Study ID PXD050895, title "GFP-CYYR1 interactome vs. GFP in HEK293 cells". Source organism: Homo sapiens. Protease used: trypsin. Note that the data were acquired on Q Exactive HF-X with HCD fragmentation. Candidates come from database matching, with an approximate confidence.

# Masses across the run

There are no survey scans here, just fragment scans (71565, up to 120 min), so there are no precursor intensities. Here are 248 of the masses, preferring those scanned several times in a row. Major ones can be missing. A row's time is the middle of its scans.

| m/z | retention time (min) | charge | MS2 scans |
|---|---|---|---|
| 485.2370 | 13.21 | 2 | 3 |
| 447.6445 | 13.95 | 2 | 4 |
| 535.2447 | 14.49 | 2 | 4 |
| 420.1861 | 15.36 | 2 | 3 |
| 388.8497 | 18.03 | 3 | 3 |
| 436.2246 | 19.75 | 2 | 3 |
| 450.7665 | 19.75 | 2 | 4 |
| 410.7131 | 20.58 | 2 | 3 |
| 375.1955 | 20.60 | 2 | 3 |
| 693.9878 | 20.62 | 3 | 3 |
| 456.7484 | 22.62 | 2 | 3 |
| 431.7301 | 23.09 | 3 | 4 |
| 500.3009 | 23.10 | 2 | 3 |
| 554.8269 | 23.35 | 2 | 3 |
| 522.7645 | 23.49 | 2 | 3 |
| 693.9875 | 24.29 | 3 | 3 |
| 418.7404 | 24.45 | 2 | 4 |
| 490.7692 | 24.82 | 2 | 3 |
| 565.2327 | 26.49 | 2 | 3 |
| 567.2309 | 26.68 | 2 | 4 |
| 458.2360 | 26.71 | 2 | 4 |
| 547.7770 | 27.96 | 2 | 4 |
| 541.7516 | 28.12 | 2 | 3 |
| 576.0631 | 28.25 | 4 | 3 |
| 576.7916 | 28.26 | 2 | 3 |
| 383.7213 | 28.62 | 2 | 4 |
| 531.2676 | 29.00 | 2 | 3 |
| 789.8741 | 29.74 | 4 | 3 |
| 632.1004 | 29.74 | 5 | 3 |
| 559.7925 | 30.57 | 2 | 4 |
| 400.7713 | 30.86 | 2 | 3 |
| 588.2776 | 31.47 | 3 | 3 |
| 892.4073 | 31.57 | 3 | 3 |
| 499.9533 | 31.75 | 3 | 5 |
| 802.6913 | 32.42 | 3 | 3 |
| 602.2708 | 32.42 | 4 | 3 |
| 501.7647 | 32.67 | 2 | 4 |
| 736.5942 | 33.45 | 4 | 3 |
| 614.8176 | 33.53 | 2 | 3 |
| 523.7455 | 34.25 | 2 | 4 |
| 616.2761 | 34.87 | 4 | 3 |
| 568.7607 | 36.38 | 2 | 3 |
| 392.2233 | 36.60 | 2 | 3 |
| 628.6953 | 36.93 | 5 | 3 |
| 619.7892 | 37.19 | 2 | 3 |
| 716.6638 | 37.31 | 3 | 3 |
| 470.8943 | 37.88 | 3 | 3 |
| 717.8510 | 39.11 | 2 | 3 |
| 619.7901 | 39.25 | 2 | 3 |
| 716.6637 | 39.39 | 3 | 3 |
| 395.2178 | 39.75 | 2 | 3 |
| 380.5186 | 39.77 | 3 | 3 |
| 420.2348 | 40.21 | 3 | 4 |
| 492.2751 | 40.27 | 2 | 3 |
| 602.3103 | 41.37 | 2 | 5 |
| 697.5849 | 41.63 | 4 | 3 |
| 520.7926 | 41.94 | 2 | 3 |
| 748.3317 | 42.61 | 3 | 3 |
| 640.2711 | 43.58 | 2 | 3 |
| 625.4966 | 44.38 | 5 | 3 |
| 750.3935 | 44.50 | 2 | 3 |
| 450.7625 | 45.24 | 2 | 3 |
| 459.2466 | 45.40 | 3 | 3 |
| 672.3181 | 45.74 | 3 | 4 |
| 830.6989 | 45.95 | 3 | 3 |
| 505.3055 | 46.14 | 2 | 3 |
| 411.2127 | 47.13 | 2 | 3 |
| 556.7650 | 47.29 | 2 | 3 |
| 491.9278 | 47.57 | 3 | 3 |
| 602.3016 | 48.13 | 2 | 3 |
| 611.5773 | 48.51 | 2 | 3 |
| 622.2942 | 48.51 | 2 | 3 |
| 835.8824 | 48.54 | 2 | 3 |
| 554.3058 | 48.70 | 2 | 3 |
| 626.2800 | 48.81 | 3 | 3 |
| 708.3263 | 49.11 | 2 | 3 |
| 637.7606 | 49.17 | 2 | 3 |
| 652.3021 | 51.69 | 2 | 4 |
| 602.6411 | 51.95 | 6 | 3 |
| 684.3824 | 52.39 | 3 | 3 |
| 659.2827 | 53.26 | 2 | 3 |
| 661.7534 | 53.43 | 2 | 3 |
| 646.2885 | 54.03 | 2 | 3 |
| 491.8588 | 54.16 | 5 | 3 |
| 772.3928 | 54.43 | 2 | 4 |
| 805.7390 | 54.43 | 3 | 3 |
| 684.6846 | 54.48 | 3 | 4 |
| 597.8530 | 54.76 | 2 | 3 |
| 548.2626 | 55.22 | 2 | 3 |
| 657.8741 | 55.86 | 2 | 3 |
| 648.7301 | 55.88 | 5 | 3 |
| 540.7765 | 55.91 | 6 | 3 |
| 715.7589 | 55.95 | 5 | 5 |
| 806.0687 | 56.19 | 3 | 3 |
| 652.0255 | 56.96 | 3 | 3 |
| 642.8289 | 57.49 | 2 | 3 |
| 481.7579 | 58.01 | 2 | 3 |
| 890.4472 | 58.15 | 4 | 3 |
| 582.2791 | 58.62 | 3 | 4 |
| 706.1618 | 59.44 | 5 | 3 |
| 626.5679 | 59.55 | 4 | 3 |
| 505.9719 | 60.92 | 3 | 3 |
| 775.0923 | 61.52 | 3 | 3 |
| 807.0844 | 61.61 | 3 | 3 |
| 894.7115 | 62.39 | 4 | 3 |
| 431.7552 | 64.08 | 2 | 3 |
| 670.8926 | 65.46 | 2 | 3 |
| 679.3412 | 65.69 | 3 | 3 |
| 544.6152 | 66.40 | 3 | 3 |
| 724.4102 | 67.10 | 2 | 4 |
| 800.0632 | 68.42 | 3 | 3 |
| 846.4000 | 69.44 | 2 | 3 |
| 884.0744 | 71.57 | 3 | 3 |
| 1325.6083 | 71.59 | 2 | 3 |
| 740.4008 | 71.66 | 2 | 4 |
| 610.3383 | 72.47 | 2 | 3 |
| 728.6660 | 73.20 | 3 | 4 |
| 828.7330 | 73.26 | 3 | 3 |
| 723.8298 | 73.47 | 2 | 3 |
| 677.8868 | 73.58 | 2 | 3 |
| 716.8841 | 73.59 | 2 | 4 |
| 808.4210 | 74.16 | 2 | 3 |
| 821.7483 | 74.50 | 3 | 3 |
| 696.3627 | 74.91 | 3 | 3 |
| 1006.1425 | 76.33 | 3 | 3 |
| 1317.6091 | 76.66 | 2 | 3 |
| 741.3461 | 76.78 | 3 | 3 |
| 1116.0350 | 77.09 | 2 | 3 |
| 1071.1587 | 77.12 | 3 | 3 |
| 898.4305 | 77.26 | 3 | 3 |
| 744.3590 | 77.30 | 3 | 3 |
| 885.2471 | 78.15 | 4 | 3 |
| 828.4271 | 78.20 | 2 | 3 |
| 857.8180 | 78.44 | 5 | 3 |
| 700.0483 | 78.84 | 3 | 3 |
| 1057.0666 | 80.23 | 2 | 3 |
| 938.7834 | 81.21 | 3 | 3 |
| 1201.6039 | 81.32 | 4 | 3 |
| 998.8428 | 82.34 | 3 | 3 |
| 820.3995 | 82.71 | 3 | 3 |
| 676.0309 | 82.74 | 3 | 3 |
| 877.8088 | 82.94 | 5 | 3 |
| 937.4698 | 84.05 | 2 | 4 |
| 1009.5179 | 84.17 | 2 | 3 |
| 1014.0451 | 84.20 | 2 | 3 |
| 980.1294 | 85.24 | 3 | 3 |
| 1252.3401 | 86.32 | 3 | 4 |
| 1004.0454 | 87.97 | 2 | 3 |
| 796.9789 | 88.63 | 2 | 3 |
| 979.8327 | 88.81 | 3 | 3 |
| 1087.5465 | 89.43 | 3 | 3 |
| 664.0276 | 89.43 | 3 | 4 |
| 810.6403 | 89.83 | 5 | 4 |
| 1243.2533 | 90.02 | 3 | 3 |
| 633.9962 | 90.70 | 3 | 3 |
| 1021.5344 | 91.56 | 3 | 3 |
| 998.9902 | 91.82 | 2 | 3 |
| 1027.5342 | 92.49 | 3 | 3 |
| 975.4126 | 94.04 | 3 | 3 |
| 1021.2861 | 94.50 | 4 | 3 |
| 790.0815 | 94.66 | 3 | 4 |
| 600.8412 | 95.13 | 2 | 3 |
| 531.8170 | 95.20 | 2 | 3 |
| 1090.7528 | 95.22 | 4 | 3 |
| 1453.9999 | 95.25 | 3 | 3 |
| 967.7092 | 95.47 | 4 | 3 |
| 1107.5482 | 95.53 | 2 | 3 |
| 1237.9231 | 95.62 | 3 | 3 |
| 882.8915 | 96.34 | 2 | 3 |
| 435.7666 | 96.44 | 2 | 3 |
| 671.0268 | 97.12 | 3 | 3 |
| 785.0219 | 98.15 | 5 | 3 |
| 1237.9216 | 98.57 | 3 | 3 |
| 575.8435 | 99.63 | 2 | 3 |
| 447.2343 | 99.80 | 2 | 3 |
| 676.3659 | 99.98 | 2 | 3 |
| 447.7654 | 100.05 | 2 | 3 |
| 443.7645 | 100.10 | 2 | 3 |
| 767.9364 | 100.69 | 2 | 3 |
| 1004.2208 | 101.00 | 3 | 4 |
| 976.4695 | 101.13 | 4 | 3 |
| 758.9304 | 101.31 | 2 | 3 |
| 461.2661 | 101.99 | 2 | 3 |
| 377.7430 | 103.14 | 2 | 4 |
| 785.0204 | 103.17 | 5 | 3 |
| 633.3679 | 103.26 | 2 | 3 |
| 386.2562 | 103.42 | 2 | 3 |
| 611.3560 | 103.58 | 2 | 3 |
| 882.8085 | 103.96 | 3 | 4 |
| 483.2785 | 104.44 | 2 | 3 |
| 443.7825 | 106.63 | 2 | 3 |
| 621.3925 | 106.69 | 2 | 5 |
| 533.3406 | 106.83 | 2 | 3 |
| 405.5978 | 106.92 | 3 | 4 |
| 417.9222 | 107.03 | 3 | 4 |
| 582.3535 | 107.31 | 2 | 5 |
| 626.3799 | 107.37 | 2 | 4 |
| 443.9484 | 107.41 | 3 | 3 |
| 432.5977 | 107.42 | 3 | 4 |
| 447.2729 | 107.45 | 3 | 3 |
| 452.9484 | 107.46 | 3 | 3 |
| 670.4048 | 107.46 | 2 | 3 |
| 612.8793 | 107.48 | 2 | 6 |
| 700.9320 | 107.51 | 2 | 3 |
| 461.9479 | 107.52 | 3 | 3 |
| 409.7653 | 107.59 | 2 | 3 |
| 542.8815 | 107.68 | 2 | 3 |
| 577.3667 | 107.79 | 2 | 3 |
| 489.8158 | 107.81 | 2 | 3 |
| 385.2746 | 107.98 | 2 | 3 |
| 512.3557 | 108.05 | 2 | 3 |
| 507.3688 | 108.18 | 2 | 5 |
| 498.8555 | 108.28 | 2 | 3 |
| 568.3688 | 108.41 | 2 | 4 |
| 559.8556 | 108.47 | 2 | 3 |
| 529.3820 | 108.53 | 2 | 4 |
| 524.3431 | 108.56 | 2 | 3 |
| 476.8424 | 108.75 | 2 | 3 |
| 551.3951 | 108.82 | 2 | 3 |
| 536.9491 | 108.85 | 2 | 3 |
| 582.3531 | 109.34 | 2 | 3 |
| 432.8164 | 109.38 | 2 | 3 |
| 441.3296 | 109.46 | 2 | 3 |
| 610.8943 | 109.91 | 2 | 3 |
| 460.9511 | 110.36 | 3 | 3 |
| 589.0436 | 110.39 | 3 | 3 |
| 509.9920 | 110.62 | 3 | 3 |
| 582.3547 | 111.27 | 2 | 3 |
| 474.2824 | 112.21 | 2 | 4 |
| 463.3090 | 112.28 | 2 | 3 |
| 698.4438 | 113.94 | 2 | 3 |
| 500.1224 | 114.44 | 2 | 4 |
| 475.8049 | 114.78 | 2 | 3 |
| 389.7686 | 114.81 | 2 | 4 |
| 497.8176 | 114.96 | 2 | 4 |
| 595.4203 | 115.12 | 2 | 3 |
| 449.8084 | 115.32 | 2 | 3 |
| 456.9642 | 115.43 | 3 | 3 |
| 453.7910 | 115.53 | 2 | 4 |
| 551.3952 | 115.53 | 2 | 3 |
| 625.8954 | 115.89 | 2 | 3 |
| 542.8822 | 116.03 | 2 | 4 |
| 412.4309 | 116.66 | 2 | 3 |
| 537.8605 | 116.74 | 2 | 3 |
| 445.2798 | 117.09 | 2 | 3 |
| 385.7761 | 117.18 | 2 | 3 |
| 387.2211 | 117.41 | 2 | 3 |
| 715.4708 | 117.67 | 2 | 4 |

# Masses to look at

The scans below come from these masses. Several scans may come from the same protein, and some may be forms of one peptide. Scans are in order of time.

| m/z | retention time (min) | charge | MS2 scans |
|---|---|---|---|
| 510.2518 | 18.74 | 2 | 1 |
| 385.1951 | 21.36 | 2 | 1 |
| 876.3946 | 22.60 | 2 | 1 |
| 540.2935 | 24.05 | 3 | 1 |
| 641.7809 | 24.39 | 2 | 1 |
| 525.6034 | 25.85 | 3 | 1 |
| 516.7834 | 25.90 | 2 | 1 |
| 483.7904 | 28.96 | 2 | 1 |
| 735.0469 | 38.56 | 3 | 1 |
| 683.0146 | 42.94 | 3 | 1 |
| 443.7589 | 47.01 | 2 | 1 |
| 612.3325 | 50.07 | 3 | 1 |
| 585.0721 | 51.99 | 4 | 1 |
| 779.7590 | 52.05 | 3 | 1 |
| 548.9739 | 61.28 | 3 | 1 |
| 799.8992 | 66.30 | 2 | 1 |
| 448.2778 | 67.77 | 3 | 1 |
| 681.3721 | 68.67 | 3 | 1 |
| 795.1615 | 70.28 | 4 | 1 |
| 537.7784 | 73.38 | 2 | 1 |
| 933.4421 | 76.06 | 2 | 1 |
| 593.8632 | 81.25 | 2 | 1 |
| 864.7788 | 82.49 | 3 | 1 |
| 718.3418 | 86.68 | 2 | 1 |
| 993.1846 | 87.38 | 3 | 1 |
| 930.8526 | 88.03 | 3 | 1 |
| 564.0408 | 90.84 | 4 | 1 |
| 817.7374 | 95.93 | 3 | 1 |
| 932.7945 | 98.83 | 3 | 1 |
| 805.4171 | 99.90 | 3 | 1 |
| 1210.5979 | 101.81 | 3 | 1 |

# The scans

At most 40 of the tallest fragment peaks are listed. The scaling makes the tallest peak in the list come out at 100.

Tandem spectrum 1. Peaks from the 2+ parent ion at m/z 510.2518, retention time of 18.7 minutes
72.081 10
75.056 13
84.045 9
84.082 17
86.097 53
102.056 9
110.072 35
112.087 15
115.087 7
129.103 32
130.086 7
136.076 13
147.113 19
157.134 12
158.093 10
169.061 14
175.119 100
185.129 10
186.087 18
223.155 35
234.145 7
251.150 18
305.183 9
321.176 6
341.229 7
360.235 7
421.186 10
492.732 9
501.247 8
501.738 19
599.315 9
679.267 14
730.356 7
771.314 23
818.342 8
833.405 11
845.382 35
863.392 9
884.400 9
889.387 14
Call: LAREEMDR
Confidence: confident, 99%
From: Bifunctional coenzyme A synthase (COASY, Q13057)
Peaks accounted for: imm. E-H2O (84.045); imm. L/I (86.097); imm. E (102.056); imm. R-NH3 (112.087); a2 (157.134); y1-NH3 (158.093); y1 (175.119); b2 (185.129); b3 (341.229); y3 (421.186); prec-H2O++ (501.247); prec-NH3++ (501.738); b5 (599.315); y5 (679.267); b6 (730.356); y6-NH3 (818.342); b7 (845.382); y7-NH3 (889.387)

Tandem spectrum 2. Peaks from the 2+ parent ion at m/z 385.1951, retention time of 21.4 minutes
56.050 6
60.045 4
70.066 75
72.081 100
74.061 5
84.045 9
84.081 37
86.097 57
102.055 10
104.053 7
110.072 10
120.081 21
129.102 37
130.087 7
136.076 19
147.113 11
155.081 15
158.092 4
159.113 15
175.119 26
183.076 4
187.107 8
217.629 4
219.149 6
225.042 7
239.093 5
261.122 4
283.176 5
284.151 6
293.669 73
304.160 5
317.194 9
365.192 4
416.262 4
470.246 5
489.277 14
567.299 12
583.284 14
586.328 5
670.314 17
Call: VSSSSFR
Confidence: fairly confident, 95%
From: Bifunctional coenzyme A synthase (COASY, Q13057)
Peaks accounted for: imm. S (60.045); imm. V (72.081); imm. F (120.081); y1-NH3 (158.092); a2 (159.113); y1 (175.119); b2 (187.107); y5 (583.284); y6 (670.314)

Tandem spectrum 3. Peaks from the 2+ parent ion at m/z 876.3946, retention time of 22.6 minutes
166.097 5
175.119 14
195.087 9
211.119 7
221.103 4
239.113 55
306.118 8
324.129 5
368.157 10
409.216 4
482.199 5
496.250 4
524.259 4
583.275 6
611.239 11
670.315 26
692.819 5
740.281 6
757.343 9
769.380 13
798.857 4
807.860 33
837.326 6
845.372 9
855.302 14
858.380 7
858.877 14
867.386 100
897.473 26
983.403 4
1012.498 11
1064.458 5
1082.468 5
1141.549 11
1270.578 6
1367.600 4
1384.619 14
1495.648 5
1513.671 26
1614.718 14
Against scan 2, this peptide measures about 982.40 Da heavier. The peaks in common include that scan's y1, y5 and y6.
Call: HTENEEDKVSSSSFR
Confidence: confident, 99%
From: Bifunctional coenzyme A synthase (COASY, Q13057)
Peaks accounted for: y1 (175.119); a2 (211.119); b2-H2O (221.103); b2 (239.113); b3 (368.157); y3 (409.216); b4 (482.199); y4 (496.250); y5 (583.275); b5 (611.239); y6 (670.315); y12++ (692.819); b6 (740.281); y13++ (757.343); y7 (769.380); y14-H2O++ (798.857); y14++ (807.860); b7 (855.302); prec-H2O++ (867.386); y8 (897.473); b8 (983.403); y9 (1012.498); b9-H2O (1064.458); b9 (1082.468); y10 (1141.549); y11 (1270.578); y12-NH3 (1367.600); y12 (1384.619); y13-H2O (1495.648); y13 (1513.671); y14 (1614.718)

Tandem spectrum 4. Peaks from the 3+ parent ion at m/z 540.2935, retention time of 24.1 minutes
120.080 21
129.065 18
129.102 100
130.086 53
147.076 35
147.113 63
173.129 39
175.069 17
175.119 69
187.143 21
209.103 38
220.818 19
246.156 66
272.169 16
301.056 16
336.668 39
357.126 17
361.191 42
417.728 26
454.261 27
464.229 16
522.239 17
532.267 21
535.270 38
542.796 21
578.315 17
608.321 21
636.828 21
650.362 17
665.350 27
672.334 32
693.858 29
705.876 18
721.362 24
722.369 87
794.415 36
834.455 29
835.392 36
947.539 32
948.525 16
Call: AHIRQDLIHASTEK
Confidence: confident, 99%
From: F-actin-uncapping protein LRRC16A (CARMIL1, Q5VZK9)
Peaks accounted for: y1-H2O (129.102); y1-NH3 (130.086); y1 (147.113); b2 (209.103); y6++ (336.668); b6++ (361.191); b7++ (417.728); y4 (464.229); y5 (535.270); b9++ (542.796); b10++ (578.315); y6 (672.334); y12++ (705.876); b6 (721.362); b7 (834.455); b8 (947.539)

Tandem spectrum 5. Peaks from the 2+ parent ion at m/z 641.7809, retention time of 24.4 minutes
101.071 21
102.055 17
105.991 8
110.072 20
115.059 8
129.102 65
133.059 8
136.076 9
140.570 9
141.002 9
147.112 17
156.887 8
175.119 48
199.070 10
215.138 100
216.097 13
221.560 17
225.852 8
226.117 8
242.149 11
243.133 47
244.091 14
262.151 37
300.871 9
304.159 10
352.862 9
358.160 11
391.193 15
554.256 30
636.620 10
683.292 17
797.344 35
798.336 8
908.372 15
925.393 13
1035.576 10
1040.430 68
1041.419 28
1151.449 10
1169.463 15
Call: LEDQNEYESR
Confidence: confident, 99%
From: Oxysterol-binding protein-related protein 9 (OSBPL9, Q96SU4)
Peaks accounted for: imm. Q (101.071); imm. E (102.055); imm. Y (136.076); y1 (175.119); a2 (215.138); DQ-CO internal (216.097); b2 (243.133); DQ internal (244.091); y2 (262.151); b3 (358.160); y3 (391.193); y4 (554.256); y5 (683.292); y6 (797.344); y7-NH3 (908.372); y7 (925.393); y8 (1040.430); y9-H2O (1151.449); y9 (1169.463)

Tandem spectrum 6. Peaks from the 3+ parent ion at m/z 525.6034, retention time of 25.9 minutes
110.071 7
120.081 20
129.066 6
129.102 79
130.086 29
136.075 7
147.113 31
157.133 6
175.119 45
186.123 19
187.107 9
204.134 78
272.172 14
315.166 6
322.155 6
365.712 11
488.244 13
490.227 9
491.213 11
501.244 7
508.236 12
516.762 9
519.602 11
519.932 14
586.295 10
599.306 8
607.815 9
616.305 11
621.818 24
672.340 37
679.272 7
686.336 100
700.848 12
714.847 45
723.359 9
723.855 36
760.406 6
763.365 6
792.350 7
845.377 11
Call: LAREEMDRAVAEGK
Confidence: confident, 99%
From: Bifunctional coenzyme A synthase (COASY, Q13057)
Peaks accounted for: y1-H2O (129.102); y1-NH3 (130.086); y1 (147.113); a2 (157.133); y2-H2O (186.123); y2-NH3 (187.107); y2 (204.134); y3-H2O (315.166); y7++ (365.712); b8++ (501.244); prec-H2O+++ (519.602); prec-NH3+++ (519.932); b10++ (586.295); b5 (599.306); b11++ (621.818); b12++ (686.336); b13++ (714.847); b7 (845.377)

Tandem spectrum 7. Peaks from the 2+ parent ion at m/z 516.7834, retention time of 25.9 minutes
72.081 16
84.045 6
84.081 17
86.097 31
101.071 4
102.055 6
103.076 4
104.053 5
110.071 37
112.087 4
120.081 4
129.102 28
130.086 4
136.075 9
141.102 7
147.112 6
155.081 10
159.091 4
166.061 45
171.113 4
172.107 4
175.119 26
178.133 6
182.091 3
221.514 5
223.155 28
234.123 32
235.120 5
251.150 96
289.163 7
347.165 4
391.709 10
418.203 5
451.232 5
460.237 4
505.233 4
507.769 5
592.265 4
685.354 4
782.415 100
Call: LHPGLPENR
Confidence: confident, 98%
From: F-actin-uncapping protein LRRC16A (CARMIL1, Q5VZK9)
Peaks accounted for: imm. E-H2O (84.045); imm. L/I (86.097); imm. E (102.055); imm. H (110.071); imm. R-NH3 (112.087); PG internal (155.081); GL internal (171.113); y1 (175.119); a2 (223.155); HP internal (235.120); b2 (251.150); y2 (289.163); y7++ (391.709); y3 (418.203); y8-H2O++ (451.232); y8++ (460.237); y6 (685.354); y7 (782.415)

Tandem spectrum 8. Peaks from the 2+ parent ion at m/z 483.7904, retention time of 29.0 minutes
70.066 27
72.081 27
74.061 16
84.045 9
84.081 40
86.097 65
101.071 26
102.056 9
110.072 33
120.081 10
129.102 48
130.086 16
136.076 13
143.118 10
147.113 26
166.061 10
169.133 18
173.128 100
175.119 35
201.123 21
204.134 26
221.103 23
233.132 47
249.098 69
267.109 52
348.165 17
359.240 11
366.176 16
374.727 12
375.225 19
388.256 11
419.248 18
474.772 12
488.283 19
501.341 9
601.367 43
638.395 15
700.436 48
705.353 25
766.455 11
Call: SIQHLALGK
Confidence: confident, 99%
From: F-actin-uncapping protein LRRC16A (CARMIL1, Q5VZK9)
Peaks accounted for: imm. Q-NH3 (84.045); imm. K-NH3 (84.081); imm. L/I (86.097); imm. Q (101.071); imm. H (110.072); y1-H2O (129.102); y1-NH3 (130.086); y1 (147.113); a2 (173.128); b2 (201.123); y2 (204.134); y4 (388.256); y5 (501.341); y6 (638.395); y7 (766.455)
Likely co-fragmented peptide: EHVIEALR (2+), giving y1 (175.119); b2 (267.109); y3 (359.240); b3 (366.176); y4 (488.283); y5 (601.367); y6 (700.436)

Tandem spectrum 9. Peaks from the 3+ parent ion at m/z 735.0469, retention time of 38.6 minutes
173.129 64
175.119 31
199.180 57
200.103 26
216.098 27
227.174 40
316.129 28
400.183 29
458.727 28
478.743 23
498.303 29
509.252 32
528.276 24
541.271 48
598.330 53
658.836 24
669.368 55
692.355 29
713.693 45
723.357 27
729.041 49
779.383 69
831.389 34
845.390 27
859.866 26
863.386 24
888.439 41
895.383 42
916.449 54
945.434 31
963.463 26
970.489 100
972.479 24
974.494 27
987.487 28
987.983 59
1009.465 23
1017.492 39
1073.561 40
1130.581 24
Call: RLIDSSGSASVLTHSSSGNSLK
Confidence: fairly confident, 90%
From: Oxysterol-binding protein-related protein 9 (OSBPL9, Q96SU4)
Peaks accounted for: GSA internal (216.098); y9++ (458.727); b10-H2O++ (478.743); b4 (498.303); y10++ (509.252); b11-H2O++ (528.276); y13++ (658.836); y7 (692.355); prec-H2O+++ (729.041); y8 (779.383); y9 (916.449); b20-H2O++ (963.463); b20++ (972.479); b10 (974.494); y10 (1017.492); b11 (1073.561); y11 (1130.581)

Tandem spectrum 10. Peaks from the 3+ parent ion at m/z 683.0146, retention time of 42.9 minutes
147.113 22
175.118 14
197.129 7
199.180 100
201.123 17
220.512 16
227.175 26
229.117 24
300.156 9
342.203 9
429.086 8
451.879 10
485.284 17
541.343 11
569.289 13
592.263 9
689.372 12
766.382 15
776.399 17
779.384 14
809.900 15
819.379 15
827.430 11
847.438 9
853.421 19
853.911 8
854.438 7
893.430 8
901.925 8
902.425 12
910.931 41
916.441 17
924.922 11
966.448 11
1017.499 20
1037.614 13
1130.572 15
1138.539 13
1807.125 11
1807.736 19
Relative to scan 9, this peptide measures about 156.10 Da lighter. The peaks in common include that scan's y8, y9, y10 and y11. Moved by the same mass: scan 9's b4 to 342.203 (b3 here).
Call: LIDSSGSASVLTHSSSGNSLK
Confidence: fairly confident, 90%
From: Oxysterol-binding protein-related protein 9 (OSBPL9, Q96SU4)
Peaks accounted for: y1 (147.113); a2 (199.180); SL internal (201.123); b2 (227.175); ID internal (229.117); b3 (342.203); y16++ (766.382); y8 (779.384); y17++ (809.900); y18++ (853.421); y19-H2O++ (901.925); y19-NH3++ (902.425); y19++ (910.931); y9 (916.441); y10 (1017.499); y11 (1130.572)

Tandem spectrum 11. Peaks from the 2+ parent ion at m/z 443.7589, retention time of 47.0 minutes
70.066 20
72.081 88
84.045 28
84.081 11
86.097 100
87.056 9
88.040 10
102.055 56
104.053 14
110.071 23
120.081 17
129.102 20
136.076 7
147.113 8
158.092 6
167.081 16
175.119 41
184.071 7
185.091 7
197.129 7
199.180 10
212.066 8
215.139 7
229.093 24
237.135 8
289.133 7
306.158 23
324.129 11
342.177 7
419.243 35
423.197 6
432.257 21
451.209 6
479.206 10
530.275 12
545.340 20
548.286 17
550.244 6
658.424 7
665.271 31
Call: NNILKER
Confidence: tentative, 40%
Next best: NNLLGSLR, doubtful, 20%
Peaks accounted for under the best match: imm. E-H2O (84.045); imm. K-NH3 (84.081); imm. L/I (86.097); a1 (87.056); imm. E (102.055); y1-NH3 (158.092); y1 (175.119); b2-NH3 (212.066); b2 (229.093); b3 (342.177); y3 (432.257); y4 (545.340); y5 (658.424)

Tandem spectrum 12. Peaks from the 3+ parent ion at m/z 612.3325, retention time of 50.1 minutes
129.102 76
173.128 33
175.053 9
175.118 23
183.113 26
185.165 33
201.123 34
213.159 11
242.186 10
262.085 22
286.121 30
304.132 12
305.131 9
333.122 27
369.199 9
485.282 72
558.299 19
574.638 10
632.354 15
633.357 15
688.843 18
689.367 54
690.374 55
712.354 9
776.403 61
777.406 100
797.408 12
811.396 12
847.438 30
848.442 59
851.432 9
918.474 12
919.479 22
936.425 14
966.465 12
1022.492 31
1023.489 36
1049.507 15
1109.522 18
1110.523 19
Call: LKGLGAFVIDSDHLGHR
Confidence: fairly confident, 90%
From: Bifunctional coenzyme A synthase (COASY, Q13057)
Peaks accounted for: y1 (175.118); b2 (242.186); y3 (369.199); y16+++ (574.638); y13++ (712.354); y15++ (797.408); y8 (936.425); y9 (1049.507)

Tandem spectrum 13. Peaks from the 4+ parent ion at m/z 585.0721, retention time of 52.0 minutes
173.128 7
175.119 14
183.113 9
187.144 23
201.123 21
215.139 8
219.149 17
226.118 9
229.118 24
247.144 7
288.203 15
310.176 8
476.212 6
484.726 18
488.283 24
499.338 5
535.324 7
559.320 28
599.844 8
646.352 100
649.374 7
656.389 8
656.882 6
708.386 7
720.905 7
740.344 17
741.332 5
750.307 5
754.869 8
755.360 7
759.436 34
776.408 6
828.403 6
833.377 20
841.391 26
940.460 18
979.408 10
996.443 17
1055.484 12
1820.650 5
Call: TLPQQESLEIELAEEKPVKR
Confidence: fairly confident, 90%
From: F-actin-uncapping protein LRRC16A (CARMIL1, Q5VZK9)
Peaks accounted for: y1 (175.119); a2 (187.144); b2 (215.139); y4 (499.338); y9++ (535.324); y10++ (599.844); y11++ (656.389); y18+++ (708.386); y12++ (720.905)
Likely co-fragmented peptide: VFDKDGNGYISAAELR (3+), giving b2 (247.144); y2 (288.203); y4 (488.283); y5 (559.320); y6 (646.352); y7 (759.436); b8 (833.377); b9 (996.443)

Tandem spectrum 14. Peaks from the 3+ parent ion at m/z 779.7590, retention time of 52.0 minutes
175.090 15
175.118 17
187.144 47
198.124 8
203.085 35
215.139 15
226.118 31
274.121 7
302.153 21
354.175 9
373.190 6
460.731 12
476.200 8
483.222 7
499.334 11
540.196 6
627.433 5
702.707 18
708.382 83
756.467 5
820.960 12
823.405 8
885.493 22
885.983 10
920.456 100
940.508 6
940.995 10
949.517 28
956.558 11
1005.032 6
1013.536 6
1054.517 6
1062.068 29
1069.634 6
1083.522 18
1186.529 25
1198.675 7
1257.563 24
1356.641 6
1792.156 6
The same neutral mass as scan 13, in a different charge state and at about the same time. The peaks in common include that scan's b2, y1, y4 and y18+++.
Call: TLPQQESLEIELAEEKPVKR
Confidence: confident, 99%
From: F-actin-uncapping protein LRRC16A (CARMIL1, Q5VZK9)
Peaks accounted for: y1 (175.118); a2 (187.144); b2 (215.139); PQQ internal (354.175); PQQE internal (483.222); y4 (499.334); y5 (627.433); y18+++ (708.382); y6 (756.467); y14++ (820.960); y15++ (885.493); y16-H2O++ (940.508); y16-NH3++ (940.995); y16++ (949.517); y8 (956.558); y17-NH3++ (1005.032); y17++ (1013.536); y18++ (1062.068); y9 (1069.634); y10 (1198.675)
Likely co-fragmented peptide: AMVACYPGNGTGYVR (2+), giving b2 (203.085); b3 (302.153); b4 (373.190); b5 (476.200); y8 (823.405); y9 (920.456); y10 (1083.522); y11 (1186.529); y12 (1257.563); y13 (1356.641)

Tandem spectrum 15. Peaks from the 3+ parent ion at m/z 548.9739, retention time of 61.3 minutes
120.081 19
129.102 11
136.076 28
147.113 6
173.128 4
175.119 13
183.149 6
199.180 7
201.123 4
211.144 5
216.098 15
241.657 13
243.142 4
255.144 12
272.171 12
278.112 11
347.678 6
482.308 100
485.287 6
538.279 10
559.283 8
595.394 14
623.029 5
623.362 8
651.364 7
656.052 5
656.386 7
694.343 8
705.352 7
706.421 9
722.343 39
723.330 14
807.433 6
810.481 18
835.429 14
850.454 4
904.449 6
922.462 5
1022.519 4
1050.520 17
Call: LRSDSYISQLPLPR
Confidence: confident, 99%
From: Ankyrin repeat and SOCS box protein 3 (ASB3, Q9Y575)
Peaks accounted for: imm. Y (136.076); IS-CO internal (173.128); y1 (175.119); LP-CO internal (183.149); IS internal (201.123); LP internal (211.144); SQ internal (216.098); y4++ (241.657); y2-NH3 (255.144); y2 (272.171); y4 (482.308); b5 (559.283); y5 (595.394); y6-NH3 (706.421); b6 (722.343); a7 (807.433); y7 (810.481); b7 (835.429); b8-H2O (904.449); b8 (922.462); a9 (1022.519); b9 (1050.520)

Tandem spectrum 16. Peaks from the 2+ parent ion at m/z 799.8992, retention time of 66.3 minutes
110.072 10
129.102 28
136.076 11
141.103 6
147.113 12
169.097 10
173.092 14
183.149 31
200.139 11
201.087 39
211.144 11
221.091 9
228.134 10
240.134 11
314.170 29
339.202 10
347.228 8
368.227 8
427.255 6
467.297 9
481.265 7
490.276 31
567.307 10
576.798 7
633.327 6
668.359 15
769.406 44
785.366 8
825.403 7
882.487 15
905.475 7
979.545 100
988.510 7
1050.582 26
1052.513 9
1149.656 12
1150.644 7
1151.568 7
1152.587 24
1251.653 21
Call: YGVQVM(ox)GSGLLAEMK
Confidence: fairly confident, 90%
From: F-actin-uncapping protein LRRC16A (CARMIL1, Q5VZK9)
Peaks accounted for: y1-H2O (129.102); imm. Y (136.076); y1 (147.113); b2 (221.091); y9 (905.475); y10-CH4SO (988.510); y10 (1052.513); y11 (1151.568)

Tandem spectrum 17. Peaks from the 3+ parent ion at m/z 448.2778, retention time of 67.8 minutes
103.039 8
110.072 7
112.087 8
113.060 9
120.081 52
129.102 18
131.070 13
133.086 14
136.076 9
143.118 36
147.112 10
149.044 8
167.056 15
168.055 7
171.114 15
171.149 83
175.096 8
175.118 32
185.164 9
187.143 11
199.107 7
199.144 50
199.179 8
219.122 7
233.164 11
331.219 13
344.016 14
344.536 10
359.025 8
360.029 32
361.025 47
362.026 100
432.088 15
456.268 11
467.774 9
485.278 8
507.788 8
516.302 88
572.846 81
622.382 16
Call: VVLPTFILERR
Confidence: confident, 99%
From: Oxysterol-binding protein-related protein 9 (OSBPL9, Q96SU4)
Peaks accounted for: imm. R-NH3 (112.087); imm. F (120.081); PT-CO internal (171.114); a2 (171.149); y1 (175.118); PT internal (199.107); b2 (199.144); y2 (331.219); y8+++ (344.536); y7++ (467.774); y8-NH3++ (507.788); y8++ (516.302); y9++ (572.846); y10++ (622.382)

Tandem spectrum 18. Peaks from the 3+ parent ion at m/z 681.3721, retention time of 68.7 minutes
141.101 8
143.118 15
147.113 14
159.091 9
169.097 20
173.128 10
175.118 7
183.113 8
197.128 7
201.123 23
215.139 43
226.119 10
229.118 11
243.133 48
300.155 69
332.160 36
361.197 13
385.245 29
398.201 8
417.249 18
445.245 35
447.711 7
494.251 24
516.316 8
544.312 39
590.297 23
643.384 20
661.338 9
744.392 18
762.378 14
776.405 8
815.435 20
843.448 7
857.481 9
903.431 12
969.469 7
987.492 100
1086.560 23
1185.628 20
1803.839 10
Call: LEGIPAYIVVPQTAPDCKK
Confidence: confident, 99%
From: Serine racemase (SRR, Q9GZT4)
Peaks accounted for: PA-CO internal (141.101); y1 (147.113); PA internal (169.097); VP internal (197.128); a2 (215.139); PQ internal (226.119); b2 (243.133); b3 (300.155); PAY internal (332.160); PQTA internal (398.201); IPAY internal (445.245); y9++ (494.251); PAYIV internal (544.312); y5 (590.297); PAYIVV internal (643.384); y6 (661.338); b7 (744.392); y7 (762.378); y15++ (815.435); b8 (857.481); y9 (987.492); y10 (1086.560); y11 (1185.628)

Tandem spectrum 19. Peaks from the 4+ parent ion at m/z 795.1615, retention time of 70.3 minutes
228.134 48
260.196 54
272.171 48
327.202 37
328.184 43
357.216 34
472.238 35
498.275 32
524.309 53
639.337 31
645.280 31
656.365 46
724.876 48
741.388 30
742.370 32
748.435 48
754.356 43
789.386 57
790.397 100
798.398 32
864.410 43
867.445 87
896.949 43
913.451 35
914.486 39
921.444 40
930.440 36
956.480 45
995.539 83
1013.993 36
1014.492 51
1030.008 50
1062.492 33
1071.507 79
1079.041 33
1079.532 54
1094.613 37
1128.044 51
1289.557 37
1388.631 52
Call: VVELPKTDEGLGFNVMGGKEQNSPIYISR
Confidence: tentative, 60%
From: Protein lin-7 homolog A (LIN7A, O14910), if the peptide is right
Peaks accounted for: b3 (328.184); y13++ (724.876); b14-H2O++ (741.388); y6 (748.435); y14++ (790.397); y16++ (896.949); b18-H2O++ (913.451)

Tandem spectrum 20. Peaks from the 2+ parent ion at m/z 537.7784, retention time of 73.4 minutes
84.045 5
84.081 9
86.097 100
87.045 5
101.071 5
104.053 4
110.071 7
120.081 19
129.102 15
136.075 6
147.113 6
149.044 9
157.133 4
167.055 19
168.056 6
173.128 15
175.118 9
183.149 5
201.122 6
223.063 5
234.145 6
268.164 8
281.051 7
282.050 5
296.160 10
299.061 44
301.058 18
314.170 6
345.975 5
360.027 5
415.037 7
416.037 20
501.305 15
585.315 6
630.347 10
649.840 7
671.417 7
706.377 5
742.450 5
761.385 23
Call: (ac)-ASIMEGPLSK
Confidence: confident, 99%
From: Oxysterol-binding protein-related protein 9 (OSBPL9, Q96SU4)
Peaks accounted for: imm. E-H2O (84.045); imm. K-NH3 (84.081); imm. L/I (86.097); imm. M (104.053); y1-H2O (129.102); y1 (147.113); y2 (234.145); GPL internal (268.164); b3-H2O (296.160); b3 (314.170); y5 (501.305); y6 (630.347); y7 (761.385)

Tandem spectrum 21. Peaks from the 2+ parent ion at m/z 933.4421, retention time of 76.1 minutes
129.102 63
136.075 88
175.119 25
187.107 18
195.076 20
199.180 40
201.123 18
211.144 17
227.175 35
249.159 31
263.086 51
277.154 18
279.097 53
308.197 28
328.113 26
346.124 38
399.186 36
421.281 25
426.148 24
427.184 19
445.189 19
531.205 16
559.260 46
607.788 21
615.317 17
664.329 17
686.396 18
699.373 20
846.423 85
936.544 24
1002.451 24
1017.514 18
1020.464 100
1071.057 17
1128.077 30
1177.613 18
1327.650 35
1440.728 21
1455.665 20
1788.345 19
Call: AASFLKDDGDPPLLYDE
Confidence: fairly confident, 90%
From: Serine/threonine-protein kinase RIO3 (RIOK3, O14730)
Peaks accounted for: imm. Y (136.075); LL-CO internal (199.180); PL internal (211.144); LL internal (227.175); LY-CO internal (249.159); y2 (263.086); LY internal (277.154); YD internal (279.097); PPL internal (308.197); PPLL internal (421.281); y3 (426.148); b11++ (559.260); b12++ (607.788); b13++ (664.329); PPLLYD internal (699.373); y7 (846.423); b10-H2O (1002.451); b10 (1020.464); b13 (1327.650); b14 (1440.728)

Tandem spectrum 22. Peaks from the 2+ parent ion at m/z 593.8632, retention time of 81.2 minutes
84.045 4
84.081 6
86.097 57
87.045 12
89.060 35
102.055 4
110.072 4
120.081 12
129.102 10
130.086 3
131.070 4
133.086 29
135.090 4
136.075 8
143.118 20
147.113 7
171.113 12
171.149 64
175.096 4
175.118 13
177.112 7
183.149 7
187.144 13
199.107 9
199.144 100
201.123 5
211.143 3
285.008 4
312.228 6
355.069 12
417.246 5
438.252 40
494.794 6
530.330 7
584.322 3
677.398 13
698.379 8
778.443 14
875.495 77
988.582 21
Relative to scan 17, this peptide measures about 156.10 Da lighter. The peaks in common include scan 17's b2 and y1. Moved by the same mass, divided by the ion's charge: that scan's y8++ to 438.252 (y7++ here), y9++ to 494.794 (y8++ here).
Call: VVLPTFILER
Confidence: confident, 99%
From: Oxysterol-binding protein-related protein 9 (OSBPL9, Q96SU4)
Peaks accounted for: imm. E-H2O (84.045); imm. L/I (86.097); imm. E (102.055); imm. F (120.081); PT-CO internal (171.113); a2 (171.149); y1 (175.118); LP-CO internal (183.149); PT internal (199.107); b2 (199.144); LP internal (211.143); b3 (312.228); y3 (417.246); y7++ (438.252); y8++ (494.794); y4 (530.330); y5 (677.398); y6 (778.443); y7 (875.495); y8 (988.582)

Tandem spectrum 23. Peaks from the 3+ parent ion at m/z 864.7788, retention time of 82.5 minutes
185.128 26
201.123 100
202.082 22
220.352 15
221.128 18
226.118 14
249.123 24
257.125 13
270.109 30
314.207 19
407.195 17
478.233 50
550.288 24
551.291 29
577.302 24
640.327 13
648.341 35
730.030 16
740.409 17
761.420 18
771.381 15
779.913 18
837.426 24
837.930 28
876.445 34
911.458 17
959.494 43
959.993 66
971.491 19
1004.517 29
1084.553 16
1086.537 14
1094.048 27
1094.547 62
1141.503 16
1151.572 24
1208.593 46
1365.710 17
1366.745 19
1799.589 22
Call: TVIWDKNNITAQGFQDIAVAMEK
Confidence: confident, 99%
From: F-actin-uncapping protein LRRC16A (CARMIL1, Q5VZK9)
Peaks accounted for: b2 (201.123); AQG internal (257.125); b3 (314.207); y3 (407.195); y4 (478.233); y5 (577.302); y6 (648.341); y7 (761.420); y8 (876.445); b8 (971.491); y9 (1004.517); b20-H2O++ (1084.553); y10 (1151.572); y11 (1208.593)

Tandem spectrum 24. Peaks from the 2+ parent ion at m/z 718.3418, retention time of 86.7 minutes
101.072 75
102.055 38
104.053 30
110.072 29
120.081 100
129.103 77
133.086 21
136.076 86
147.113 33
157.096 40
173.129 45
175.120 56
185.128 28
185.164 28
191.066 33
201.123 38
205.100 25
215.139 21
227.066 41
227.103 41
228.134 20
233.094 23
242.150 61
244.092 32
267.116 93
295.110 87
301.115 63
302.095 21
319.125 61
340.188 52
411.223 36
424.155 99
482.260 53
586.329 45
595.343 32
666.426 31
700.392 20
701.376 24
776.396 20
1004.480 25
Call: MYEVPELAAIQDG
Confidence: fairly confident, 90%
From: Ankyrin repeat and SOCS box protein 3 (ASB3, Q9Y575)
Peaks accounted for: imm. Q (101.072); imm. E (102.055); imm. M (104.053); imm. Y (136.076); y2 (191.066); a2 (267.116); b2 (295.110); y3-H2O (301.115); y3-NH3 (302.095); y3 (319.125); PEL internal (340.188); PELA internal (411.223); b3 (424.155); PELAA internal (482.260); PELAAI internal (595.343); b9 (1004.480)

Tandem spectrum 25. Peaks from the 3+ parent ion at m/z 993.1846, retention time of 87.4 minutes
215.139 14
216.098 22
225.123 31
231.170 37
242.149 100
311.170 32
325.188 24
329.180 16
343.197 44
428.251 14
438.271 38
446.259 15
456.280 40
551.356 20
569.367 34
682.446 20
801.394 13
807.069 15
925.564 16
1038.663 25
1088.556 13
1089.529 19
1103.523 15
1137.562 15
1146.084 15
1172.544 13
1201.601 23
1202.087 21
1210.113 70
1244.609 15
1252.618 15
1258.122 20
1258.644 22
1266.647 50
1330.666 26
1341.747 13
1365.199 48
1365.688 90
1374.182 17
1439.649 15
Call: IQTIILKDITSDSENSNFRNEIQSLV
Confidence: confident, 99%
From: Tumor necrosis factor receptor superfamily member 6 (FAS, P25445)
Peaks accounted for: TI internal (215.139); QS internal (216.098); b2-NH3 (225.123); y2 (231.170); b2 (242.149); IQS-H2O internal (311.170); b3-H2O (325.188); IQS internal (329.180); b3 (343.197); y4-H2O (428.251); b4-H2O (438.271); y4 (446.259); b4 (456.280); b5-H2O (551.356); b5 (569.367); b6 (682.446); b8 (925.564); b9 (1038.663); b19++ (1088.556); b21-NH3++ (1201.601); b21++ (1210.113); y22-H2O++ (1252.618); b22-NH3++ (1258.122); b22++ (1266.647); b23++ (1330.666); b12 (1341.747); b24-H2O++ (1365.199); b24-NH3++ (1365.688); b24++ (1374.182)

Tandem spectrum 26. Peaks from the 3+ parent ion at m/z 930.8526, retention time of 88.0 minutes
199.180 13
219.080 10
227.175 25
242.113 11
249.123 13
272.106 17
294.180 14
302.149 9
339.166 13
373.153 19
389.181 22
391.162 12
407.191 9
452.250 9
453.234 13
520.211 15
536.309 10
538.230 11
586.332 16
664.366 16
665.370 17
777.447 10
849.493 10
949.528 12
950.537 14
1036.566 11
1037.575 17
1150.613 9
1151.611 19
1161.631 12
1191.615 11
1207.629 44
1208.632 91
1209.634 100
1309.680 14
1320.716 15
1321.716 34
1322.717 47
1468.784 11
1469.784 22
Call: LLIEPTAGVGVAAVLSQHFQTVSPEVK
Confidence: tentative, 60%
From: Serine racemase (SRR, Q9GZT4), if the peptide is right
Peaks accounted for: a2 (199.180); b2 (227.175); b8-H2O (777.447); b23-NH3++ (1151.611); y23++ (1161.631); b26++ (1322.717)

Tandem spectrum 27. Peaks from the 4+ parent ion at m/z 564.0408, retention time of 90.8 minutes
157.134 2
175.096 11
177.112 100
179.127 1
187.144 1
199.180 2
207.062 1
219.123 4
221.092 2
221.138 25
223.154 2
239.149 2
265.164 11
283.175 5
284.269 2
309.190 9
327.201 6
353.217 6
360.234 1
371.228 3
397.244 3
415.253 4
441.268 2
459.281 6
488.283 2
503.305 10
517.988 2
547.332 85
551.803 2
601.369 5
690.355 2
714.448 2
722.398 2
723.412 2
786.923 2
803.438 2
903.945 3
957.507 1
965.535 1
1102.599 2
Call: YGIICMEDLIHEIYTVGKR
Confidence: fairly confident, 90%
From: Large ribosomal subunit protein uL30 (RPL7, P18124)
Peaks accounted for: b2 (221.092); y3 (360.234); y9++ (551.803); y12++ (722.398); y6 (723.412); y13++ (786.923); y15++ (903.945); y8 (965.535); y9 (1102.599)

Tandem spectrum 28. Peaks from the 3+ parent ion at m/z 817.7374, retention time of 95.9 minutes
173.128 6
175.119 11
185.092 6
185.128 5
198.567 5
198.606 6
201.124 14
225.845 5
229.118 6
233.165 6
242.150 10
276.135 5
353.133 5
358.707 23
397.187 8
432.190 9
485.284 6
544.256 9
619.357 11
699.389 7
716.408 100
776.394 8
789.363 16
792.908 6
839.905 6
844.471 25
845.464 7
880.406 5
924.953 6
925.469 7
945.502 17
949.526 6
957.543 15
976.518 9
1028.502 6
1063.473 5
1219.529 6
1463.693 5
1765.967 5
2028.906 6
Call: LSCQPM(ox)LSLDDFQLQPPVTFR
Confidence: fairly confident, 90%
From: Nucleoplasmin-3 (NPM3, O75607)
Peaks accounted for: a2 (173.128); y1 (175.119); b2 (201.124); LD internal (229.118); QL internal (242.150); a3 (276.135); y6++ (358.707); b4 (432.190); y5 (619.357); y6-NH3 (699.389); y6 (716.408); b7 (789.363); y7 (844.471); y8 (957.543); b11 (1219.529)

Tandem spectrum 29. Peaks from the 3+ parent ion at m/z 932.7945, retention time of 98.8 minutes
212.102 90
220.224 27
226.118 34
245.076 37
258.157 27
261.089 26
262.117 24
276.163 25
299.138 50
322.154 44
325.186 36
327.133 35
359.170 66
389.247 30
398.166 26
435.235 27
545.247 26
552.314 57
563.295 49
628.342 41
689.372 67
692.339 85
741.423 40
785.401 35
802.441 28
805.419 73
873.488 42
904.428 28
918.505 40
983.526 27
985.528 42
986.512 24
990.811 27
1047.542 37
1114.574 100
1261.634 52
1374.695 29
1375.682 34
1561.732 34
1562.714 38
Call: AEVSRIESLEFLDEMELLEQLM(ox)R
Confidence: confident, 99%
From: Leucine carboxyl methyltransferase 1 (LCMT1, Q9UIC8)
Peaks accounted for: y2-CH4SO (258.157); y2 (322.154); y3 (435.235); y4 (563.295); y5-CH4SO (628.342); y5 (692.339); y6-CH4SO (741.423); b7 (785.401); y6 (805.419); y7 (918.505); b9 (985.528); y8 (1047.542); b10 (1114.574); b11 (1261.634)

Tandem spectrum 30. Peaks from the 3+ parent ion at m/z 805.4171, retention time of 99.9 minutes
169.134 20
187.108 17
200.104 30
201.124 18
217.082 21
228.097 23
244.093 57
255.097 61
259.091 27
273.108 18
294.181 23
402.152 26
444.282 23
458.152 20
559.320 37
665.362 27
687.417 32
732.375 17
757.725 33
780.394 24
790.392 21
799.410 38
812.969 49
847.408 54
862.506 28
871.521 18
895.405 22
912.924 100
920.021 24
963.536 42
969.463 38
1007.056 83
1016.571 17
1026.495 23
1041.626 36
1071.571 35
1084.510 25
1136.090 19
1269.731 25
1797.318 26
Call: (ac)-TEESSDVPRELIESIKDVIGR
Confidence: confident, 99%
From: F-actin-uncapping protein LRRC16A (CARMIL1, Q5VZK9)
Peaks accounted for: SI internal (201.124); ES internal (217.082); b2-H2O (255.097); EE internal (259.091); b2 (273.108); b3 (402.152); y5 (559.320); y6 (687.417); prec-H2O+++ (799.410); y14++ (812.969); y15++ (862.506); y16++ (920.021); y17++ (963.536); y18++ (1007.056); y9 (1016.571); b18-H2O++ (1026.495); y19++ (1071.571); y20++ (1136.090)

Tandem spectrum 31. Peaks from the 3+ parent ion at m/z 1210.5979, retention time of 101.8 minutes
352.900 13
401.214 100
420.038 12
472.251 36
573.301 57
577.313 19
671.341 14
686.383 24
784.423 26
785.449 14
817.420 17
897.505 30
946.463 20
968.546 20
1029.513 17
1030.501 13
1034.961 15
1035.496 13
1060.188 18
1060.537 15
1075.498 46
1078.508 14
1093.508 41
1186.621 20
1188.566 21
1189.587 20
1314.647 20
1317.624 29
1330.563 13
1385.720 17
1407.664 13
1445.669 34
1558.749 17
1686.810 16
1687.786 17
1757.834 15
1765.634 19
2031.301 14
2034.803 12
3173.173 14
Call: SQRVEAIIASMQATGAEEAQLQEIEEMITAPER
Confidence: confident, 99%
From: DNA-directed RNA polymerase III subunit RPC3 (POLR3C, Q9BUI4)
Peaks accounted for: y3 (401.214); y4 (472.251); y5 (573.301); b6 (671.341); y6 (686.383); b7 (784.423); y7 (817.420); b8 (897.505); y8 (946.463); b9 (968.546); y18-NH3++ (1035.496); y9 (1075.498); b11 (1186.621); y10 (1188.566); y11 (1317.624); b13 (1385.720); y12 (1445.669); y13 (1558.749); y14 (1686.810); y15 (1757.834)

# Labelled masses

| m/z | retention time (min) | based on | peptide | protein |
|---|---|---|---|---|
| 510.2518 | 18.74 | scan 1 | LAREEMDR | COASY |
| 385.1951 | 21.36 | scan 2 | VSSSSFR | COASY |
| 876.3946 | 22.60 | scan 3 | HTENEEDKVSSSSFR | COASY |
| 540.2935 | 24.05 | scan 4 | AHIRQDLIHASTEK | CARMIL1 |
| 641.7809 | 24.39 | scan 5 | LEDQNEYESR | OSBPL9 |
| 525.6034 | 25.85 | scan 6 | LAREEMDRAVAEGK | COASY |
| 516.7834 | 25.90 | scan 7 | LHPGLPENR | CARMIL1 |
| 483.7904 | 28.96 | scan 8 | SIQHLALGK | CARMIL1 |
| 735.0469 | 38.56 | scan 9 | RLIDSSGSASVLTHSSSGNSLK | OSBPL9 |
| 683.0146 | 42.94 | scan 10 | LIDSSGSASVLTHSSSGNSLK | OSBPL9 |
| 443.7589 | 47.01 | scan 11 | NNILKER (only a guess) | - |
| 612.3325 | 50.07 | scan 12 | LKGLGAFVIDSDHLGHR | COASY |
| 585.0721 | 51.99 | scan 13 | TLPQQESLEIELAEEKPVKR | CARMIL1 |
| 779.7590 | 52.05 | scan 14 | TLPQQESLEIELAEEKPVKR | CARMIL1 |
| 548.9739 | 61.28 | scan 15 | LRSDSYISQLPLPR | ASB3 |
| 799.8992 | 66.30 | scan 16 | YGVQVM(ox)GSGLLAEMK | CARMIL1 |
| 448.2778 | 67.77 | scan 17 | VVLPTFILERR | OSBPL9 |
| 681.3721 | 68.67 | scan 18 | LEGIPAYIVVPQTAPDCKK | SRR |
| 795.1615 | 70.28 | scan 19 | VVELPKTDEGLGFNVMGGKEQNSPIYISR (uncertain) | LIN7A, if the peptide is right |
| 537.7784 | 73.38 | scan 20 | (ac)-ASIMEGPLSK | OSBPL9 |
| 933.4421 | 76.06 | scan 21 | AASFLKDDGDPPLLYDE | RIOK3 |
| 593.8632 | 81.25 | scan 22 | VVLPTFILER | OSBPL9 |
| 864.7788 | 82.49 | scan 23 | TVIWDKNNITAQGFQDIAVAMEK | CARMIL1 |
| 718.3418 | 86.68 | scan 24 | MYEVPELAAIQDG | ASB3 |
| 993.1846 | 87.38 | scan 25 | IQTIILKDITSDSENSNFRNEIQSLV | FAS |
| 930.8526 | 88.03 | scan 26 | LLIEPTAGVGVAAVLSQHFQTVSPEVK (uncertain) | SRR, if the peptide is right |
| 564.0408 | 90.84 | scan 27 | YGIICMEDLIHEIYTVGKR | RPL7 |
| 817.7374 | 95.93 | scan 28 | LSCQPM(ox)LSLDDFQLQPPVTFR | NPM3 |
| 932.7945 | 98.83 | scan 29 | AEVSRIESLEFLDEMELLEQLM(ox)R | LCMT1 |
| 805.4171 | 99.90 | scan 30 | (ac)-TEESSDVPRELIESIKDVIGR | CARMIL1 |
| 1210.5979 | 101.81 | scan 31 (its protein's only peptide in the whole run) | SQRVEAIIASMQATGAEEAQLQEIEEMITAPER | POLR3C (rests on one peptide) |

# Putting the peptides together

- Scans 1, 2, 3, 6 and 12: 5 peptides of Bifunctional coenzyme A synthase (COASY, Q13057). These scans cover residues 323-337, 378-394 and 451-464 of its 564 residues.
- Scans 4, 7, 8, 13, 14, 16, 23 and 30: 7 peptides of F-actin-uncapping protein LRRC16A (CARMIL1, Q5VZK9). These scans cover residues 2-22, 510-518, 603-625, 797-810, 874-893, 1158-1172 and 1215-1223 of its 1371 residues.
- Scans 5, 9, 10, 17, 20 and 22: 6 peptides of Oxysterol-binding protein-related protein 9 (OSBPL9, Q96SU4). These scans cover residues 2-11, 310-331, 391-401 and 657-666 of its 736 residues.
- Scans 15 and 24: 2 peptides of Ankyrin repeat and SOCS box protein 3 (ASB3, Q9Y575). These scans cover residues 479-492 and 506-518 of its 518 residues.